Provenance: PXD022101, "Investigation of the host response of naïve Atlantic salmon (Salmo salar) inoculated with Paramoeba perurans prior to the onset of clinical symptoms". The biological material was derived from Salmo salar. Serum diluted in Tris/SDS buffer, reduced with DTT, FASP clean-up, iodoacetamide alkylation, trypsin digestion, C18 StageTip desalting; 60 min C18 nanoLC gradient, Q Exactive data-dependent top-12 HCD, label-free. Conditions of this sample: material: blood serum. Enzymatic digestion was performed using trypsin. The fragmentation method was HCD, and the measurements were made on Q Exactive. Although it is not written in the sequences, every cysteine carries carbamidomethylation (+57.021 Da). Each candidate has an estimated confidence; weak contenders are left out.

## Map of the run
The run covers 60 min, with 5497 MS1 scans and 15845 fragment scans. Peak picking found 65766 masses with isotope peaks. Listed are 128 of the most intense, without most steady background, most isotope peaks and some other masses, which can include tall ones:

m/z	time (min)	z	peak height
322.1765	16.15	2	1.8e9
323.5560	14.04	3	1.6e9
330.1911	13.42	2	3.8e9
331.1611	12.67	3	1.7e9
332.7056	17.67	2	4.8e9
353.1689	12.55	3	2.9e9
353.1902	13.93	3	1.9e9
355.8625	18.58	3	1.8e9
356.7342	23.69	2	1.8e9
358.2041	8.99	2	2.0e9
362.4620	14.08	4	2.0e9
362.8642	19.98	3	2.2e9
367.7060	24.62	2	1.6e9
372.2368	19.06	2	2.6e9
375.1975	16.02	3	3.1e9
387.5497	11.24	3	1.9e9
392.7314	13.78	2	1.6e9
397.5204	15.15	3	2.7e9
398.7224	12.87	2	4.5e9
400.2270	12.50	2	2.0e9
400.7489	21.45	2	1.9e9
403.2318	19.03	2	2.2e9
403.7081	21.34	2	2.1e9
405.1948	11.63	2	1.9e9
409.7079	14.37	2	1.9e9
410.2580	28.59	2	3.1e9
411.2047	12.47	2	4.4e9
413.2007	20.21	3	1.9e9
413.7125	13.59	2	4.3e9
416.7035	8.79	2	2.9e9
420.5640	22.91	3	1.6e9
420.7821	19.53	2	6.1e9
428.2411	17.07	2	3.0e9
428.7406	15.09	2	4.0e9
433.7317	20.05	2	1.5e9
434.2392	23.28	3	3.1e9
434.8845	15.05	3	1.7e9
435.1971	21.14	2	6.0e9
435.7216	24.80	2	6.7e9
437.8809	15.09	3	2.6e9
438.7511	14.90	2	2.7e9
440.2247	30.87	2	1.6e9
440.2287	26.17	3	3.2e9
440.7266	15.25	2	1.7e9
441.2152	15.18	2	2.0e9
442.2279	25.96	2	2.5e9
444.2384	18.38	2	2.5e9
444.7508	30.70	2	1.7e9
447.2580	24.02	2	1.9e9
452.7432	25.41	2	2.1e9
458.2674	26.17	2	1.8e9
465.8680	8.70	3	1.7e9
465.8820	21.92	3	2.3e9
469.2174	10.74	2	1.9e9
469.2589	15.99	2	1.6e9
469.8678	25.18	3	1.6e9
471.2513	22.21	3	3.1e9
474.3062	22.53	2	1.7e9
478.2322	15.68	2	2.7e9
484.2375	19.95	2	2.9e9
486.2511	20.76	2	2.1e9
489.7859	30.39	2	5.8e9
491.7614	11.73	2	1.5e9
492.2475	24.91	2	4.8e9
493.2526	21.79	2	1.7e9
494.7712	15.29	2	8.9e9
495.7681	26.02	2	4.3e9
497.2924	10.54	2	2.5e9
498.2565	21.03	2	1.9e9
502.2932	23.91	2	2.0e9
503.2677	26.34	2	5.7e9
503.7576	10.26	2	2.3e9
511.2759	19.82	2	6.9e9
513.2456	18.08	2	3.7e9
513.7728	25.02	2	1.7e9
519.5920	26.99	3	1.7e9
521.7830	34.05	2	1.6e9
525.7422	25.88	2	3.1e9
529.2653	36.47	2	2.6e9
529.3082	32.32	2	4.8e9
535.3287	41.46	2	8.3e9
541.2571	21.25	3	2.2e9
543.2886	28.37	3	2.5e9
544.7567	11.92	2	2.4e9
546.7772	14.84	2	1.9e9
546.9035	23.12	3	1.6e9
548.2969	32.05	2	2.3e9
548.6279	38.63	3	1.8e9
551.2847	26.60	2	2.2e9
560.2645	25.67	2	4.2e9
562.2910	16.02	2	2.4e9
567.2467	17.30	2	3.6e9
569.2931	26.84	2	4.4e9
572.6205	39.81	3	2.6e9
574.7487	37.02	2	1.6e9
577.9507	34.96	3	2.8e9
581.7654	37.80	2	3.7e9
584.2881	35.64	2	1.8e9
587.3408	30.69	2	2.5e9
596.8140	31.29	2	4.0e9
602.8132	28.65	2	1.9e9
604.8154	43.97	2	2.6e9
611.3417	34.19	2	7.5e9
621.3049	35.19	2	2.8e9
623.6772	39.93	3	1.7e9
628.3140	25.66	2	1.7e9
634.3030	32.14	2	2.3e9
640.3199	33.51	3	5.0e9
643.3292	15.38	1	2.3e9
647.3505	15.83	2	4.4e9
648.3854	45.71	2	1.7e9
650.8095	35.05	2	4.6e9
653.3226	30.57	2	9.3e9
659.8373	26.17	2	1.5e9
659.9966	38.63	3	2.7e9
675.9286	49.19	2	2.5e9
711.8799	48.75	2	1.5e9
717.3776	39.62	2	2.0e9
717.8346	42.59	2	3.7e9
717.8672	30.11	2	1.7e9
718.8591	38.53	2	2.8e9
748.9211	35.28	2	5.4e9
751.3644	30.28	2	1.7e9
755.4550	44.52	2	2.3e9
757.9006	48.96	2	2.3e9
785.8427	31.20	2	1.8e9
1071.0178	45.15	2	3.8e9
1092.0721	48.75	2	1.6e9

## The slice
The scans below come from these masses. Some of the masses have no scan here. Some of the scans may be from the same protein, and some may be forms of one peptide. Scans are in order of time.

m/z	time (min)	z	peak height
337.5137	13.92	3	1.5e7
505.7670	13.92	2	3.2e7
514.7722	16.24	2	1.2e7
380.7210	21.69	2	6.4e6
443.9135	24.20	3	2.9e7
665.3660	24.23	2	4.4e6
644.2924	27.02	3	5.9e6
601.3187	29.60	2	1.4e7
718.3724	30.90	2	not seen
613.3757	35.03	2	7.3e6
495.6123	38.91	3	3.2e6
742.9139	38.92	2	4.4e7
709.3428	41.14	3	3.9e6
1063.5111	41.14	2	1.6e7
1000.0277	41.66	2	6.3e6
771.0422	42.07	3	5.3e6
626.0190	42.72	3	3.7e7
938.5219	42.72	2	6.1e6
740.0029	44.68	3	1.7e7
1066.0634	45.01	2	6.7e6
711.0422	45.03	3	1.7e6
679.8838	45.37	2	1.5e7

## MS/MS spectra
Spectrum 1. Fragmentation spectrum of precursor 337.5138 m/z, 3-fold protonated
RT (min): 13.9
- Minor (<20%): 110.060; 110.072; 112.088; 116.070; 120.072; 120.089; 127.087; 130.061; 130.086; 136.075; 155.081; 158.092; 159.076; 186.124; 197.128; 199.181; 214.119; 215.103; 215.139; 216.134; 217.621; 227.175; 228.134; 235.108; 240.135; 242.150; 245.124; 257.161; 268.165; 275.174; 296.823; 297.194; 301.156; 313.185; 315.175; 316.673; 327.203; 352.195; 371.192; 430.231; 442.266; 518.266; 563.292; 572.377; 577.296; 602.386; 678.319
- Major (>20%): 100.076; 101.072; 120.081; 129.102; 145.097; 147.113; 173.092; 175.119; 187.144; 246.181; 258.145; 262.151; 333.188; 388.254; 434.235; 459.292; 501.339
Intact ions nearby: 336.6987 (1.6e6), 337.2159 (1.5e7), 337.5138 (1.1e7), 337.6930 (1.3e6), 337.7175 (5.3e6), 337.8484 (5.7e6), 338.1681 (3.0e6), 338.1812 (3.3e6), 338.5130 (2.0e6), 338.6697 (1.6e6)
Ranking:
* SKVDFTASR (99%)
Protein: Apolipoprotein B-100 (LOC106571178, A0A1S3M854)
Fragment ions:
- 112.09: imm R-NH3
- 120.08: imm F
- 158.09: y1-NH3+
- 175.12: y1+
- 216.13: b2+
- 217.62: y4++
- 245.12: y2-NH3+
- 262.15: y2+
- 297.19: b3-H2O+
- 315.18: y3-H2O+
- 333.19: y3+
- 430.23: b4+
- 434.24: y4+
- 563.29: y5-H2O+
- 577.30: b5+
- 678.32: y6-H2O+

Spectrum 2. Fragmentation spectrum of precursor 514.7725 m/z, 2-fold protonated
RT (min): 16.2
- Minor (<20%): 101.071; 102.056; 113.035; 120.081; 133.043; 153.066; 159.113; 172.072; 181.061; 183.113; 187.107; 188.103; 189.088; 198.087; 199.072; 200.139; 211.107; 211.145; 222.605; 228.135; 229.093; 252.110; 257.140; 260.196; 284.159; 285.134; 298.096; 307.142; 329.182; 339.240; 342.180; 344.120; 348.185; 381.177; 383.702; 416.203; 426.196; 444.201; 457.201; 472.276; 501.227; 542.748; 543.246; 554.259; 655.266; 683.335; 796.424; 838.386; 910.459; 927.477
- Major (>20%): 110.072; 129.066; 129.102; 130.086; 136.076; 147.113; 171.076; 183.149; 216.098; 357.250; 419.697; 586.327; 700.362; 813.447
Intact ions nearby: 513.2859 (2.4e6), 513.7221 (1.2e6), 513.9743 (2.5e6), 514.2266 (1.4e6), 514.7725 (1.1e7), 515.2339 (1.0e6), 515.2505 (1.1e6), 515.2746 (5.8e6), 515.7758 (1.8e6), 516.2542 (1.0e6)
Ranking:
* TNLNNDPIK (99%)
Protein: Apolipoprotein B-100 (LOC106571178, A0A1S3M854)
Fragment ions:
- 129.10: y1-H2O+
- 130.09: y1-NH3+
- 147.11: y1+
- 183.15: PI-CO internal
- 188.10: a2+
- 198.09: b2-H2O+
- 199.07: b2-NH3+
- 200.14: NL-CO internal
- 211.15: PI internal
- 216.10: b2+
- 228.14: NL internal
- 229.09: NN internal
- 260.20: y2+
- 329.18: b3+
- 339.24: y3-H2O+
- 342.18: NLN internal
- 344.12: NND internal
- 357.25: y3+
- 426.20: b4-NH3+
- 457.20: LNND internal
- 472.28: y4+
- 655.27: b6-NH3+
- 683.34: y6-NH3+
- 700.36: y6+
- 796.42: y7-NH3+
- 813.45: y7+
- 910.46: y8-NH3+

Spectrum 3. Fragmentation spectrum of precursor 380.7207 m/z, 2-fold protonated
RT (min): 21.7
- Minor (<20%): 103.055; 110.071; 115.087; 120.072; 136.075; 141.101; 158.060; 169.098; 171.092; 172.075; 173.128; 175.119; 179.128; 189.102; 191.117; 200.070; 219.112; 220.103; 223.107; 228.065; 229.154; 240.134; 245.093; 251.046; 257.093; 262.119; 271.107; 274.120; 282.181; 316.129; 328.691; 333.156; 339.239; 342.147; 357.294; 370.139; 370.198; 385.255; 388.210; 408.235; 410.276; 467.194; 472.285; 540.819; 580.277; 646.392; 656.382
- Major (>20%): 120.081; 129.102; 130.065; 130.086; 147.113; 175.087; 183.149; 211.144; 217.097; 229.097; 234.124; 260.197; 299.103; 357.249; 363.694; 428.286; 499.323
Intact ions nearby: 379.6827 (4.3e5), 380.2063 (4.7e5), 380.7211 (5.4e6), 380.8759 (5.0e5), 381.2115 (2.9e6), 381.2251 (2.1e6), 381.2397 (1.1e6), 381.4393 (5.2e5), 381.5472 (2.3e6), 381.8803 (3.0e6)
Ranking:
* NFAAPLK (99%)
Protein: Apolipoprotein B-100 (LOC106571178, A0A1S3M854)
Fragment ions:
- 120.08: imm F
- 129.10: y1-H2O+
- 130.09: y1-NH3+
- 141.10: AP-CO internal
- 147.11: y1+
- 169.10: AP internal
- 183.15: PL-CO internal
- 191.12: FA-CO internal
- 211.14: PL internal
- 219.11: FA internal
- 234.12: a2+
- 240.13: AAP internal
- 245.09: b2-NH3+
- 260.20: y2+
- 262.12: b2+
- 282.18: APL internal
- 316.13: b3-NH3+
- 333.16: b3+
- 339.24: y3-H2O+
- 357.25: y3+
- 410.28: y4-H2O+
- 428.29: y4+
- 499.32: y5+
- 646.39: y6+

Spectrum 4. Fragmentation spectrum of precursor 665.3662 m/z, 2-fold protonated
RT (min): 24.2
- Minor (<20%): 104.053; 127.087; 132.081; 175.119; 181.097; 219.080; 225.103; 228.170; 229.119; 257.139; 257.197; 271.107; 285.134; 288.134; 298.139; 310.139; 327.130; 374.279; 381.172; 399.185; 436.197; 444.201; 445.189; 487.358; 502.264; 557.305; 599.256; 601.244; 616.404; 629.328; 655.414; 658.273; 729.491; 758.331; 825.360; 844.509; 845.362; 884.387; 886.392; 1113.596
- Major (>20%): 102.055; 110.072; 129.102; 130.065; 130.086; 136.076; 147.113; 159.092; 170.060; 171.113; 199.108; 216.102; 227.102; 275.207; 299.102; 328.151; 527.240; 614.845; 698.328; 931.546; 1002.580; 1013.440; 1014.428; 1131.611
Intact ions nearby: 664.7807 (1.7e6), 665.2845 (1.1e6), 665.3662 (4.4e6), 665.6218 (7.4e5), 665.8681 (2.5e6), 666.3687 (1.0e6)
Ranking:
* TPEASDLELVKK (99%)
Protein: Apolipoprotein B-100 (LOC106571178, A0A1S3M854)
Fragment ions:
- 102.06: imm E
- 129.10: y1-H2O+
- 130.09: y1-NH3+
- 147.11: y1+
- 171.11: a2+
- 181.10: b2-H2O+
- 199.11: b2+
- 257.20: y2-H2O+
- 275.21: y2+
- 298.14: PEA internal
- 310.14: b3-H2O+
- 328.15: b3+
- 374.28: y3+
- 381.17: b4-H2O+
- 399.19: b4+
- 445.19: SDLE internal
- 487.36: y4+
- 557.31: y10-H2O++
- 601.24: b6+
- 614.85: y11++
- 616.40: y5+
- 729.49: y6+
- 825.36: b8-H2O+
- 844.51: y7+
- 931.55: y8+
- 1002.58: y9+
- 1113.60: y10-H2O+
- 1131.61: y10+
Probable second peptide in the scan: HFNQMLDYTSAENHCK/3 at m/z 665.62, with b2+ 285.13, y3+ 444.20, b5+ 658.27, y7+ 845.36, b7+ 886.39

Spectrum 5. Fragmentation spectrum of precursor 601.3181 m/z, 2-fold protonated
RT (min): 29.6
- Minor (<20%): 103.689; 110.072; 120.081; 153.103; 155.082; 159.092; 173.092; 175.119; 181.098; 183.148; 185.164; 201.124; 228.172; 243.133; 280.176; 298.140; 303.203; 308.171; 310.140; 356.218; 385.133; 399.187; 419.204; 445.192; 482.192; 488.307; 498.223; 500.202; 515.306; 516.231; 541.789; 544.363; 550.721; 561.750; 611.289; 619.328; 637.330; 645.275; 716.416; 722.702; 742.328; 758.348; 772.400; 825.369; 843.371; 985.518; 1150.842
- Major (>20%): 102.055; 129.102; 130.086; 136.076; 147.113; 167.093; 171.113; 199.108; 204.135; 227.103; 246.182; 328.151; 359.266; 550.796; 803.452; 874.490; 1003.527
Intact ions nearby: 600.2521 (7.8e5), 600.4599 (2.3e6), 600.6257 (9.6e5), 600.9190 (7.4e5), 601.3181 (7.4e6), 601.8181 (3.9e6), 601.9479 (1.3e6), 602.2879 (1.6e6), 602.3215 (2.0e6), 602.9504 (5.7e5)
Against scan 4, this peptide measures about 128.10 Da lighter. Recurring here: scan 4's b2+, b3+, b4+ and y1+. Moved by the same mass: scan 4's y3+ to 246.18 (y2+ here), y4+ to 359.27 (y3+ here), y5+ to 488.31 (y4+ here), y7+ to 716.42 (y6+ here), y8+ to 803.45 (y7+ here).
Ranking:
* TPEASDLELVK (99%)
Protein: Apolipoprotein B-100 (LOC106571178, A0A1S3M854)
Fragment ions:
- 102.06: imm E
- 129.10: y1-H2O+
- 130.09: y1-NH3+
- 147.11: y1+
- 171.11: a2+
- 181.10: b2-H2O+
- 199.11: b2+
- 227.10: PE internal
- 228.17: y2-H2O+
- 243.13: LE internal
- 246.18: y2+
- 298.14: PEA internal
- 310.14: b3-H2O+
- 328.15: b3+
- 356.22: LEL internal
- 359.27: y3+
- 399.19: b4+
- 445.19: SDLE internal
- 488.31: y4+
- 500.20: PEASD internal
- 541.79: y10-H2O++
- 550.80: y10++
- 716.42: y6+
- 803.45: y7+
- 825.37: b8-H2O+
- 843.37: b8+
- 874.49: y8+
- 985.52: y9-H2O+
- 1003.53: y9+

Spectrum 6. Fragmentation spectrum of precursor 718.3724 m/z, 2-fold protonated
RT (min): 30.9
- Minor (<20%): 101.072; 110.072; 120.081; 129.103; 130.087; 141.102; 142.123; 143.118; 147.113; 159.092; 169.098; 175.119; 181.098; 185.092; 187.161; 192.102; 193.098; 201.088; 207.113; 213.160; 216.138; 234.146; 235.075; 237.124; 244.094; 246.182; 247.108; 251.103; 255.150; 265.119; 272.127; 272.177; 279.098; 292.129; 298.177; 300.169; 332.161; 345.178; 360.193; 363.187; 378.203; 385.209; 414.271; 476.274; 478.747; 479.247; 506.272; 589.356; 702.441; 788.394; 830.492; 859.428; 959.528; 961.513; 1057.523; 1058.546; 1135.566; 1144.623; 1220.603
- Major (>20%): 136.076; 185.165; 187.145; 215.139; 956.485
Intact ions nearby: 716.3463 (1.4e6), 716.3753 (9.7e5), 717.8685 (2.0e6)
Ranking:
* AGYANEQLLIESK (99%)
Protein: Apolipoprotein B-100 (LOC106571178, A0A1S3M854)
Fragment ions:
- 101.07: a2+
- 129.10: y1-H2O+
- 130.09: y1-NH3+
- 136.08: imm Y
- 147.11: y1+
- 216.14: y2-H2O+
- 234.15: y2+
- 292.13: b3+
- 345.18: y3-H2O+
- 363.19: y3+
- 476.27: y4+
- 589.36: y5+
- 702.44: y6+
- 830.49: y7+
- 1144.62: y10+

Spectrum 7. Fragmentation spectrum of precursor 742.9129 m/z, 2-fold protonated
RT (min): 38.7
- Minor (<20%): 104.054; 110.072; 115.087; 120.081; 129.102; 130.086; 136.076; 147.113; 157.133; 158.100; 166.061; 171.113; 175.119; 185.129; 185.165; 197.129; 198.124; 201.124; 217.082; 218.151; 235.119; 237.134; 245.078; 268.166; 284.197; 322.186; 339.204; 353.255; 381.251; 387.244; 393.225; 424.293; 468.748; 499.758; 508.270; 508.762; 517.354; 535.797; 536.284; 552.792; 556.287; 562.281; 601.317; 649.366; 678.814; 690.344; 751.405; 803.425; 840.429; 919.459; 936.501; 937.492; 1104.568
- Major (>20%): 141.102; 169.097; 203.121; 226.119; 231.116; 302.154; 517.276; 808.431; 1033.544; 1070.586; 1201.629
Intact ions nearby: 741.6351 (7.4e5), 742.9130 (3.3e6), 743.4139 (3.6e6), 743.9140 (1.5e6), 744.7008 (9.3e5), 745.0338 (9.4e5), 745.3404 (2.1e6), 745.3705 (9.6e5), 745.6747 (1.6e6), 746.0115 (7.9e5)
Ranking:
* LGIPAPQGSTQLFR (99%)
Protein: Apolipoprotein B-100 (LOC106571178, A0A1S3M854)
Fragment ions:
- 120.08: imm F
- 171.11: b2+
- 175.12: y1+
- 268.17: GIP internal
- 284.20: b3+
- 322.19: y2+
- 339.20: GIPA internal
- 353.26: a4+
- 381.25: b4+
- 468.75: y8++
- 508.27: y9-H2O++
- 508.76: y9-NH3++
- 517.28: y9++
- 552.79: y10++
- 601.32: y11++
- 751.41: y6+
- 808.43: y7+
- 919.46: y8-NH3+
- 936.50: y8+
- 1033.54: y9+
- 1104.57: y10+
- 1201.63: y11+

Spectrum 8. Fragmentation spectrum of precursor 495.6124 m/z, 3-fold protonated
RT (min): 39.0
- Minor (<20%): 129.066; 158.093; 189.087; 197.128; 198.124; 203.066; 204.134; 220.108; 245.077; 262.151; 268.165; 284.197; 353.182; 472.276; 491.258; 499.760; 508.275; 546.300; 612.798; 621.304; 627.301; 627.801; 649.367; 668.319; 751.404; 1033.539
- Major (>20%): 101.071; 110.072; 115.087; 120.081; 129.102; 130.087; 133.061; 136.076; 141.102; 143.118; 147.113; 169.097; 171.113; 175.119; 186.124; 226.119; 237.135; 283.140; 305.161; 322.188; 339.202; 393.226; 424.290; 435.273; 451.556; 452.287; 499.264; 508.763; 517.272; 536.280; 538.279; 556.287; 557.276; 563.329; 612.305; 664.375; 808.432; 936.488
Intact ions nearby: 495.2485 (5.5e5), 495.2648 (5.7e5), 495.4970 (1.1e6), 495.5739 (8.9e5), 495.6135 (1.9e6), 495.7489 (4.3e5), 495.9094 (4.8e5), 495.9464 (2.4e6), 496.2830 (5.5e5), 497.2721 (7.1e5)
The same neutral mass as scan 7, in a different charge state and at about the same time. Shared peaks include scan 7's b3+, y1+, y2+, y6+, y7+, y8+, y9+ and y9++.
Ranking:
* LGIPAPQGSTQLFR (99%)
Protein: Apolipoprotein B-100 (LOC106571178, A0A1S3M854)
Fragment ions:
- 101.07: imm Q
- 120.08: imm F
- 143.12: a2+
- 158.09: y1-NH3+
- 171.11: b2+
- 175.12: y1+
- 268.17: GIP internal
- 283.14: PQG internal
- 284.20: b3+
- 305.16: y2-NH3+
- 322.19: y2+
- 339.20: GIPA internal
- 424.29: a5+
- 435.27: y3+
- 452.29: b5+
- 508.28: y9-H2O++
- 508.76: y9-NH3++
- 517.27: y9++
- 546.30: y4-NH3+
- 563.33: y4+
- 664.38: y5+
- 751.40: y6+
- 808.43: y7+
- 936.49: y8+
- 1033.54: y9+
Probable second peptide in the scan: VHLDAITSDDAGNIYAFR/4 at m/z 495.25, with b2+ 237.14, y3+ 393.23, b5+ 536.28, y4+ 556.29, b6+ 649.37

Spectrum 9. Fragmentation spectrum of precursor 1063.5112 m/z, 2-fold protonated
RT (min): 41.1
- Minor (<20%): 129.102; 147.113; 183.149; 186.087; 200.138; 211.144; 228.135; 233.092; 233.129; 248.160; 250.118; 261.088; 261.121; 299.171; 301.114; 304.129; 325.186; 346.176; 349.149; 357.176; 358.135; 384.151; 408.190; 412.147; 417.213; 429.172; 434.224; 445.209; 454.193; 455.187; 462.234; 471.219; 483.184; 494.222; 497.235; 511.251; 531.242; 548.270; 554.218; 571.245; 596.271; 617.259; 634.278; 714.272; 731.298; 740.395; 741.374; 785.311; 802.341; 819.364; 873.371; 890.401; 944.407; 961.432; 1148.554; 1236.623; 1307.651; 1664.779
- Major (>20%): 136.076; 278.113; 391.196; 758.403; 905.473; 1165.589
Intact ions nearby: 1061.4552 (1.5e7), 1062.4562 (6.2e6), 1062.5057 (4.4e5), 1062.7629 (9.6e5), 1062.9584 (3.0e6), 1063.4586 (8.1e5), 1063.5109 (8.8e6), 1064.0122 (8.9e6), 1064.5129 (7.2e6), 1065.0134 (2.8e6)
Ranking:
* YNLAGDNAAAPYFPLNGETK (99%)
Protein: Apolipoprotein B-100 (LOC106571178, A0A1S3M854)
Fragment ions:
- 129.10: y1-H2O+
- 136.08: imm Y
- 147.11: y1+
- 183.15: PL-CO internal
- 186.09: NA internal
- 200.14: NL-CO internal
- 211.14: PL internal
- 228.14: NL internal
- 233.13: PY-CO internal
- 248.16: y2+
- 250.12: a2+
- 261.09: b2-NH3+
- 261.12: PY internal
- 278.11: b2+
- 299.17: NLA internal
- 301.11: DNA internal
- 325.19: PLN internal
- 357.18: LAGD internal
- 358.14: AGDN internal
- 391.20: b3+
- 408.19: PYF internal
- 434.22: y4+
- 445.21: b4-NH3+
- 462.23: b4+
- 511.25: PLNGE internal
- 531.24: y5-NH3+
- 548.27: y5+
- 617.26: b6-NH3+
- 634.28: b6+
- 731.30: b7-NH3+
- 740.40: y7-H2O+
- 741.37: y7-NH3+
- 758.40: y7+
- 802.34: b8-NH3+
- 819.36: b8+
- 873.37: b9-NH3+
- 890.40: b9+
- 905.47: y8+
- 944.41: b10-NH3+
- 961.43: b10+
- 1148.55: y10-NH3+
- 1165.59: y10+
- 1236.62: y11+
- 1307.65: y12+
- 1664.78: y16+

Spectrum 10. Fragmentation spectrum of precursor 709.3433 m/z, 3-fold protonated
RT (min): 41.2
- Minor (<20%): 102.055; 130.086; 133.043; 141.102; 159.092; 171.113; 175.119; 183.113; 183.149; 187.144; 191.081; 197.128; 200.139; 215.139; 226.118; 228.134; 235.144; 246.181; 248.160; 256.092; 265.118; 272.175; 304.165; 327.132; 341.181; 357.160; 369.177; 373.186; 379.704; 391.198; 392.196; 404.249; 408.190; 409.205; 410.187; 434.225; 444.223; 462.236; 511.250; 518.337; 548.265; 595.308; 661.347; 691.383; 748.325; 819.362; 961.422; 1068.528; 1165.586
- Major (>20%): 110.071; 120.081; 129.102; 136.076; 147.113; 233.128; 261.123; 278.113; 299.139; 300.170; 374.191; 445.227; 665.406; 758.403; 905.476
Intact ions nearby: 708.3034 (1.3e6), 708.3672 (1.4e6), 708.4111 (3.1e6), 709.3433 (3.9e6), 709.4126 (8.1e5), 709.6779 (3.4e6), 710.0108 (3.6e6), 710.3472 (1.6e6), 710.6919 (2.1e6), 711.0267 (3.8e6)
The same neutral mass as scan 9, at another charge and at about the same time. Shared peaks include that scan's b10+, y1+, y2+, y4+, y5+, y7+, y8+ and y10+.
Ranking:
* YNLAGDNAAAPYFPLNGETK (99%)
Protein: Apolipoprotein B-100 (LOC106571178, A0A1S3M854)
Fragment ions:
- 102.06: imm E
- 120.08: imm F
- 129.10: y1-H2O+
- 130.09: y1-NH3+
- 136.08: imm Y
- 147.11: y1+
- 200.14: NL-CO internal
- 228.13: NL internal
- 233.13: PY-CO internal
- 248.16: y2+
- 261.12: PY internal
- 278.11: b2+
- 373.19: b3-H2O+
- 379.70: y7++
- 391.20: b3+
- 408.19: PYF internal
- 434.23: y4+
- 444.22: b4-H2O+
- 462.24: b4+
- 511.25: PLNGE internal
- 548.27: y5+
- 661.35: y6+
- 748.33: b7+
- 758.40: y7+
- 819.36: b8+
- 905.48: y8+
- 961.42: b10+
- 1068.53: y9+
- 1165.59: y10+

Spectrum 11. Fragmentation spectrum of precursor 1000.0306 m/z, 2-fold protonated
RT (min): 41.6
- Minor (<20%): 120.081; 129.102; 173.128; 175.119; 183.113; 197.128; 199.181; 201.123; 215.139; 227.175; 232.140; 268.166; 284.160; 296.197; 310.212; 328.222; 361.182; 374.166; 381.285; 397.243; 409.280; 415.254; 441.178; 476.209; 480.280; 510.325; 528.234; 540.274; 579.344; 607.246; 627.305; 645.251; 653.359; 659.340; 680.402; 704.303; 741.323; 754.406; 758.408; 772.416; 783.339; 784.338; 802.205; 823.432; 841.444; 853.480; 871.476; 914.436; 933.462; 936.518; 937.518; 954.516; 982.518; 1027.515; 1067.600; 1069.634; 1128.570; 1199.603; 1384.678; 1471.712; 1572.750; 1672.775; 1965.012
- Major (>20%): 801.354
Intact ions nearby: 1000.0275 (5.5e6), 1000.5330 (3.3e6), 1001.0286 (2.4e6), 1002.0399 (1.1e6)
Ranking:
* ILTVTSGQATLIPPMDEGR (99%)
Protein: Apolipoprotein B-100 (LOC106571178, A0A1S3M854)
Fragment ions:
- 173.13: TV-CO internal
- 175.12: y1+
- 183.11: TV-H2O internal
- 197.13: LT-H2O internal
- 199.18: a2+
- 201.12: TV internal
- 215.14: LT internal
- 227.18: b2+
- 232.14: y2+
- 310.21: b3-H2O+
- 328.22: b3+
- 361.18: y3+
- 374.17: TSGQ internal
- 409.28: b4-H2O+
- 415.25: LTVT internal
- 441.18: PPMD internal
- 476.21: y4+
- 510.33: b5-H2O+
- 607.25: y5+
- 704.30: y6+
- 783.34: y7-H2O+
- 784.34: y7-NH3+
- 801.35: y7+
- 853.48: b9-H2O+
- 871.48: b9+
- 914.44: y8+
- 954.52: b10-H2O+
- 1027.52: y9+
- 1067.60: b11-H2O+
- 1128.57: y10+
- 1199.60: y11+
- 1384.68: y13+
- 1471.71: y14+
- 1572.75: y15+

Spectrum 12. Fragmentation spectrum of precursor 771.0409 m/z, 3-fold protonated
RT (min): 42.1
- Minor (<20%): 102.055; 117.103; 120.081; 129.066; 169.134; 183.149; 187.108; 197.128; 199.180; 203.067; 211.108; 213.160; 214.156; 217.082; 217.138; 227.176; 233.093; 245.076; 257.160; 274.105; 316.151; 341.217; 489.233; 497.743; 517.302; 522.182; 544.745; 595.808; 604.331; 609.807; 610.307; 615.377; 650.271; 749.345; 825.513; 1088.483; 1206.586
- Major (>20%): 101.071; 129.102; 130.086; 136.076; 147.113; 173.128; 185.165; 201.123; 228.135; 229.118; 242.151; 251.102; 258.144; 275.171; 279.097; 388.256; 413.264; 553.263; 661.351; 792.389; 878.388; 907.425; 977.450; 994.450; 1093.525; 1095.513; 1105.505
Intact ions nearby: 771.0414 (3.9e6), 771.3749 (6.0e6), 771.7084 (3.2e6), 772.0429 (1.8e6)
Ranking:
* YDENKVEVQLVSDMGSEIQK (99%)
Protein: Apolipoprotein B-100 (LOC106571178, A0A1S3M854)
Fragment ions:
- 101.07: imm Q
- 102.06: imm E
- 129.10: y1-H2O+
- 130.09: y1-NH3+
- 136.08: imm Y
- 147.11: y1+
- 185.17: LV-CO internal
- 187.11: VS internal
- 201.12: VE-CO internal
- 203.07: SD internal
- 211.11: VE-H2O internal
- 213.16: LV internal
- 214.16: QL-CO internal
- 217.08: SE internal
- 228.14: VQ internal
- 229.12: VE internal
- 242.15: QL internal
- 245.08: DE internal
- 251.10: a2+
- 257.16: y2-H2O+
- 258.14: y2-NH3+
- 274.11: GSE internal
- 275.17: y2+
- 279.10: b2+
- 341.22: VQL internal
- 388.26: y3+
- 489.23: b8++
- 517.30: y4+
- 522.18: b4+
- 544.75: b9-NH3++
- 553.26: b9++
- 604.33: y5+
- 609.81: b10++
- 610.31: b10++ isotope
- 650.27: b5+
- 661.35: y6+
- 749.35: b6+
- 792.39: y7+
- 878.39: b7+
- 907.43: y8+
- 977.45: b8+
- 994.45: y9+
- 1088.48: b9-NH3+
- 1093.53: y10+
- 1105.51: b9+
- 1206.59: y11+

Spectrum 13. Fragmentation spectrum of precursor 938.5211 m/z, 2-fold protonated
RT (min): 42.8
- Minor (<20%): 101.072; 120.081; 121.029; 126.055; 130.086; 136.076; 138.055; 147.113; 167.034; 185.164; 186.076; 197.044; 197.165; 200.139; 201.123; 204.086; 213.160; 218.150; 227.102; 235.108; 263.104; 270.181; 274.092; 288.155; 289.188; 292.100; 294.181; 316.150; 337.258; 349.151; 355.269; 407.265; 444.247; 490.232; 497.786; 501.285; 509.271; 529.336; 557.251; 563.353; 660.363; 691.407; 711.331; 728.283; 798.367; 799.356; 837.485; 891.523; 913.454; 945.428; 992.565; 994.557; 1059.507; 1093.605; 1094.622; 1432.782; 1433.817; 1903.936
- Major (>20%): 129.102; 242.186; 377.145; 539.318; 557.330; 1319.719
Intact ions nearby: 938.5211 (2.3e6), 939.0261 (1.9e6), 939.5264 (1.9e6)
Ranking:
* SDIKLPETTSIQGVIFK (99%)
Protein: Apolipoprotein B-100 (LOC106571178, A0A1S3M854)
Fragment ions:
- 101.07: imm Q
- 120.08: imm F
- 129.10: y1-H2O+
- 130.09: y1-NH3+
- 147.11: y1+
- 270.18: GVI internal
- 288.16: a3+
- 294.18: y2+
- 316.15: b3+
- 355.27: IKL internal
- 407.27: y3+
- 444.25: b4+
- 529.34: a5+
- 539.32: b5-H2O+
- 557.33: b5+
- 563.35: y5+
- 660.36: y12++
- 691.41: y6+
- 837.49: y15++
- 891.52: y8+
- 992.57: y9+
- 1093.61: y10+
- 1319.72: y12+
- 1432.78: y13+

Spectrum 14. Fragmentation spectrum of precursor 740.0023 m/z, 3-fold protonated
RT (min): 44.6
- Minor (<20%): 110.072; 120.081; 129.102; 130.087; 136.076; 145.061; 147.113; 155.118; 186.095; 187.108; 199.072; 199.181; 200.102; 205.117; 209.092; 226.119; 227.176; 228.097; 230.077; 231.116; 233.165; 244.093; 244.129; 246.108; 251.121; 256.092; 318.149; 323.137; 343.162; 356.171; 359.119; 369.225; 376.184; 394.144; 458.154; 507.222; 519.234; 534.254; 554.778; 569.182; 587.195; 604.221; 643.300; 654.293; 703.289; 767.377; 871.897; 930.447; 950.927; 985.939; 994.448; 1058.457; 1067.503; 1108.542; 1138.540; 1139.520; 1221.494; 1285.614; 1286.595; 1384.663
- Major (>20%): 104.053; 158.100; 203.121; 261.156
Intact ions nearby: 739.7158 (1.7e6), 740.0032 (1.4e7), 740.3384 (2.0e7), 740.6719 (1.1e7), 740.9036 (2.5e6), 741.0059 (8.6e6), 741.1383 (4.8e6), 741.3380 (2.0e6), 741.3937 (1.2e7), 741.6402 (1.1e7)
Ranking:
* MVSGTDNEVFAHYIFMDNK (99%)
Protein: Apolipoprotein B-100 (LOC106571178, A0A1S3M854)
Fragment ions:
- 104.05: imm M
- 110.07: imm H
- 120.08: imm F
- 129.10: y1-H2O+
- 130.09: y1-NH3+
- 136.08: imm Y
- 145.06: SG internal
- 147.11: y1+
- 187.11: VS internal
- 203.12: a2+
- 228.10: SGT-H2O internal
- 230.08: DN internal
- 231.12: b2+
- 244.09: NE internal
- 244.13: y2-NH3+
- 246.11: SGT internal
- 261.16: y2+
- 318.15: b3+
- 343.16: NEV internal
- 356.17: FAH internal
- 359.12: DNE internal
- 376.18: y3+
- 394.14: FMD internal
- 507.22: y4+
- 519.23: FAHY internal
- 534.25: y8++
- 643.30: y10++
- 654.29: y5+
- 767.38: y6+
- 871.90: y14++
- 930.45: y7+
- 950.93: y16++
- 985.94: y17-NH3++
- 994.45: y17++
- 1067.50: y8+
- 1138.54: y9+
- 1285.61: y10+
- 1384.66: y11+

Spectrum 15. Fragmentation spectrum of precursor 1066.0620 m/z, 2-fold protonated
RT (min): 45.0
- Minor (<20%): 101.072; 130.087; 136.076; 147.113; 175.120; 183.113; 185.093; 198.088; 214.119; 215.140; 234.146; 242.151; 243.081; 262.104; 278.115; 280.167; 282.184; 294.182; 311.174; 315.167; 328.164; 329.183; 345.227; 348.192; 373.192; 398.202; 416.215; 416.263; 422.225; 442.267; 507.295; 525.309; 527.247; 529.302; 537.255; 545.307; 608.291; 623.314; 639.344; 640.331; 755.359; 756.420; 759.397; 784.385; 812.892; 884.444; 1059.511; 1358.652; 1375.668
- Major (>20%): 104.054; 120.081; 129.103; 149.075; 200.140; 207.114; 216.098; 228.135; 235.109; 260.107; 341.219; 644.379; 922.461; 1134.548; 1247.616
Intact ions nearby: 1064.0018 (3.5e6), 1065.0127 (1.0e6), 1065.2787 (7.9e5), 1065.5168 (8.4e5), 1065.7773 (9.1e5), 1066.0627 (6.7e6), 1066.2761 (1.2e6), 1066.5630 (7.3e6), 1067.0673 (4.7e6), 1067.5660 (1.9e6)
Ranking:
* NILTTNVQIPDYDVEAGIR (90%)
Protein: Apolipoprotein B-100 (LOC106571178, A0A1S3M854)
Fragment ions:
- 101.07: imm Q
- 136.08: imm Y
- 175.12: y1+
- 198.09: TN-H2O internal
- 200.14: a2+
- 214.12: NV internal
- 215.14: LT internal
- 216.10: TN internal
- 228.14: b2+
- 242.15: QI internal
- 315.17: TNV internal
- 341.22: b3+
- 345.23: y3+
- 416.22: TTNV internal
- 416.26: y4+
- 442.27: b4+
- 525.31: b5-H2O+
- 545.31: y5+
- 639.34: b6-H2O+
- 640.33: b6-NH3+
- 644.38: y6+
- 756.42: b7+
- 759.40: y7+
- 922.46: y8+
- 1134.55: y10+
- 1247.62: y11+
- 1358.65: y12-NH3+

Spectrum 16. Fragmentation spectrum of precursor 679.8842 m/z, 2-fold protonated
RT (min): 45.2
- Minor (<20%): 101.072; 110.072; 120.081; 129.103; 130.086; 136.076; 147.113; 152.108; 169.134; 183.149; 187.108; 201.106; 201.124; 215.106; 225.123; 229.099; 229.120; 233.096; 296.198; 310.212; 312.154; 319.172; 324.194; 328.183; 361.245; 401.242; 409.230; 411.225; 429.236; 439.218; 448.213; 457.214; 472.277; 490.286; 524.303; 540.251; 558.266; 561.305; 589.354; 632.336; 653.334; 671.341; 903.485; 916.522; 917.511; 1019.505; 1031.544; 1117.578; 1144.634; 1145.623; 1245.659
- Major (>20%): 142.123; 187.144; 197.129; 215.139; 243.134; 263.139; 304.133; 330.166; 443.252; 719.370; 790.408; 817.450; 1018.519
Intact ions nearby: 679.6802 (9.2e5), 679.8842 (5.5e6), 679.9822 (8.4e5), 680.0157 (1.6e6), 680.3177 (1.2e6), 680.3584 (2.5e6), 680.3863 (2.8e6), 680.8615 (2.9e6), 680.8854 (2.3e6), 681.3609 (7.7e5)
Ranking:
* ITLDVPMVETLK (99%)
Protein: Apolipoprotein B-100 (LOC106571178, A0A1S3M854)
Fragment ions:
- 129.10: y1-H2O+
- 130.09: y1-NH3+
- 147.11: y1+
- 187.14: a2+
- 197.13: b2-H2O+
- 201.11: PM-CO internal
- 201.12: LD-CO internal
- 215.14: b2+
- 229.10: PM internal
- 229.12: LD internal
- 310.21: b3-H2O+
- 312.15: DVP internal
- 330.17: TLD internal
- 361.25: y3+
- 409.23: y7++
- 429.24: TLDV internal
- 443.25: b4+
- 457.21: PMVE internal
- 472.28: y4-H2O+
- 490.29: y4+
- 524.30: b5-H2O+
- 589.35: y5+
- 671.34: PMVETL internal
- 817.45: y7+
- 916.52: y8+
- 1031.54: y9+
- 1144.63: y10+
- 1245.66: y11+

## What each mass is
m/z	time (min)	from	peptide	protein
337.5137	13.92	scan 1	SKVDFTASR	Apolipoprotein B-100 (A0A1S3M854)
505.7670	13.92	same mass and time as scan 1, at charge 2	SKVDFTASR	Apolipoprotein B-100 (A0A1S3M854)
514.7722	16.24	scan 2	TNLNNDPIK	Apolipoprotein B-100 (A0A1S3M854)
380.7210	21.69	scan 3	NFAAPLK	Apolipoprotein B-100 (A0A1S3M854)
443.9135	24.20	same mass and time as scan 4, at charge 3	TPEASDLELVKK	Apolipoprotein B-100 (A0A1S3M854)
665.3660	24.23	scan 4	TPEASDLELVKK	Apolipoprotein B-100 (A0A1S3M854)
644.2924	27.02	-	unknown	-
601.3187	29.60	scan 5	TPEASDLELVK	Apolipoprotein B-100 (A0A1S3M854)
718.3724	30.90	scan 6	AGYANEQLLIESK	Apolipoprotein B-100 (A0A1S3M854)
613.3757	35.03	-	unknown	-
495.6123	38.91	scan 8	LGIPAPQGSTQLFR	Apolipoprotein B-100 (A0A1S3M854)
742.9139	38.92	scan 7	LGIPAPQGSTQLFR	Apolipoprotein B-100 (A0A1S3M854)
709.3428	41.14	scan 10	YNLAGDNAAAPYFPLNGETK	Apolipoprotein B-100 (A0A1S3M854)
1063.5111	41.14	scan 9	YNLAGDNAAAPYFPLNGETK	Apolipoprotein B-100 (A0A1S3M854)
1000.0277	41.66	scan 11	ILTVTSGQATLIPPMDEGR	Apolipoprotein B-100 (A0A1S3M854)
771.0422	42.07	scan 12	YDENKVEVQLVSDMGSEIQK	Apolipoprotein B-100 (A0A1S3M854)
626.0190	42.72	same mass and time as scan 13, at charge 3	SDIKLPETTSIQGVIFK	Apolipoprotein B-100 (A0A1S3M854)
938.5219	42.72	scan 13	SDIKLPETTSIQGVIFK	Apolipoprotein B-100 (A0A1S3M854)
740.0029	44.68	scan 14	MVSGTDNEVFAHYIFMDNK	Apolipoprotein B-100 (A0A1S3M854)
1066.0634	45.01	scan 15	NILTTNVQIPDYDVEAGIR	Apolipoprotein B-100 (A0A1S3M854)
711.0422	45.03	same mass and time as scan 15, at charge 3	NILTTNVQIPDYDVEAGIR	Apolipoprotein B-100 (A0A1S3M854)
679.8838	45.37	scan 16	ITLDVPMVETLK	Apolipoprotein B-100 (A0A1S3M854)

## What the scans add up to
- Scans 1, 2, 3, 4, 5, 6, 7, 8, 9, 10, 11, 12, 13, 14, 15 and 16: 14 peptides of Apolipoprotein B-100 (LOC106571178, A0A1S3M854). These scans cover residues 558-569, 731-737, 815-833, 920-933, 938-956, 977-996, 1057-1075, 1145-1181, 1230-1241, 1514-1535 and 1566-1574 of its 3313 residues.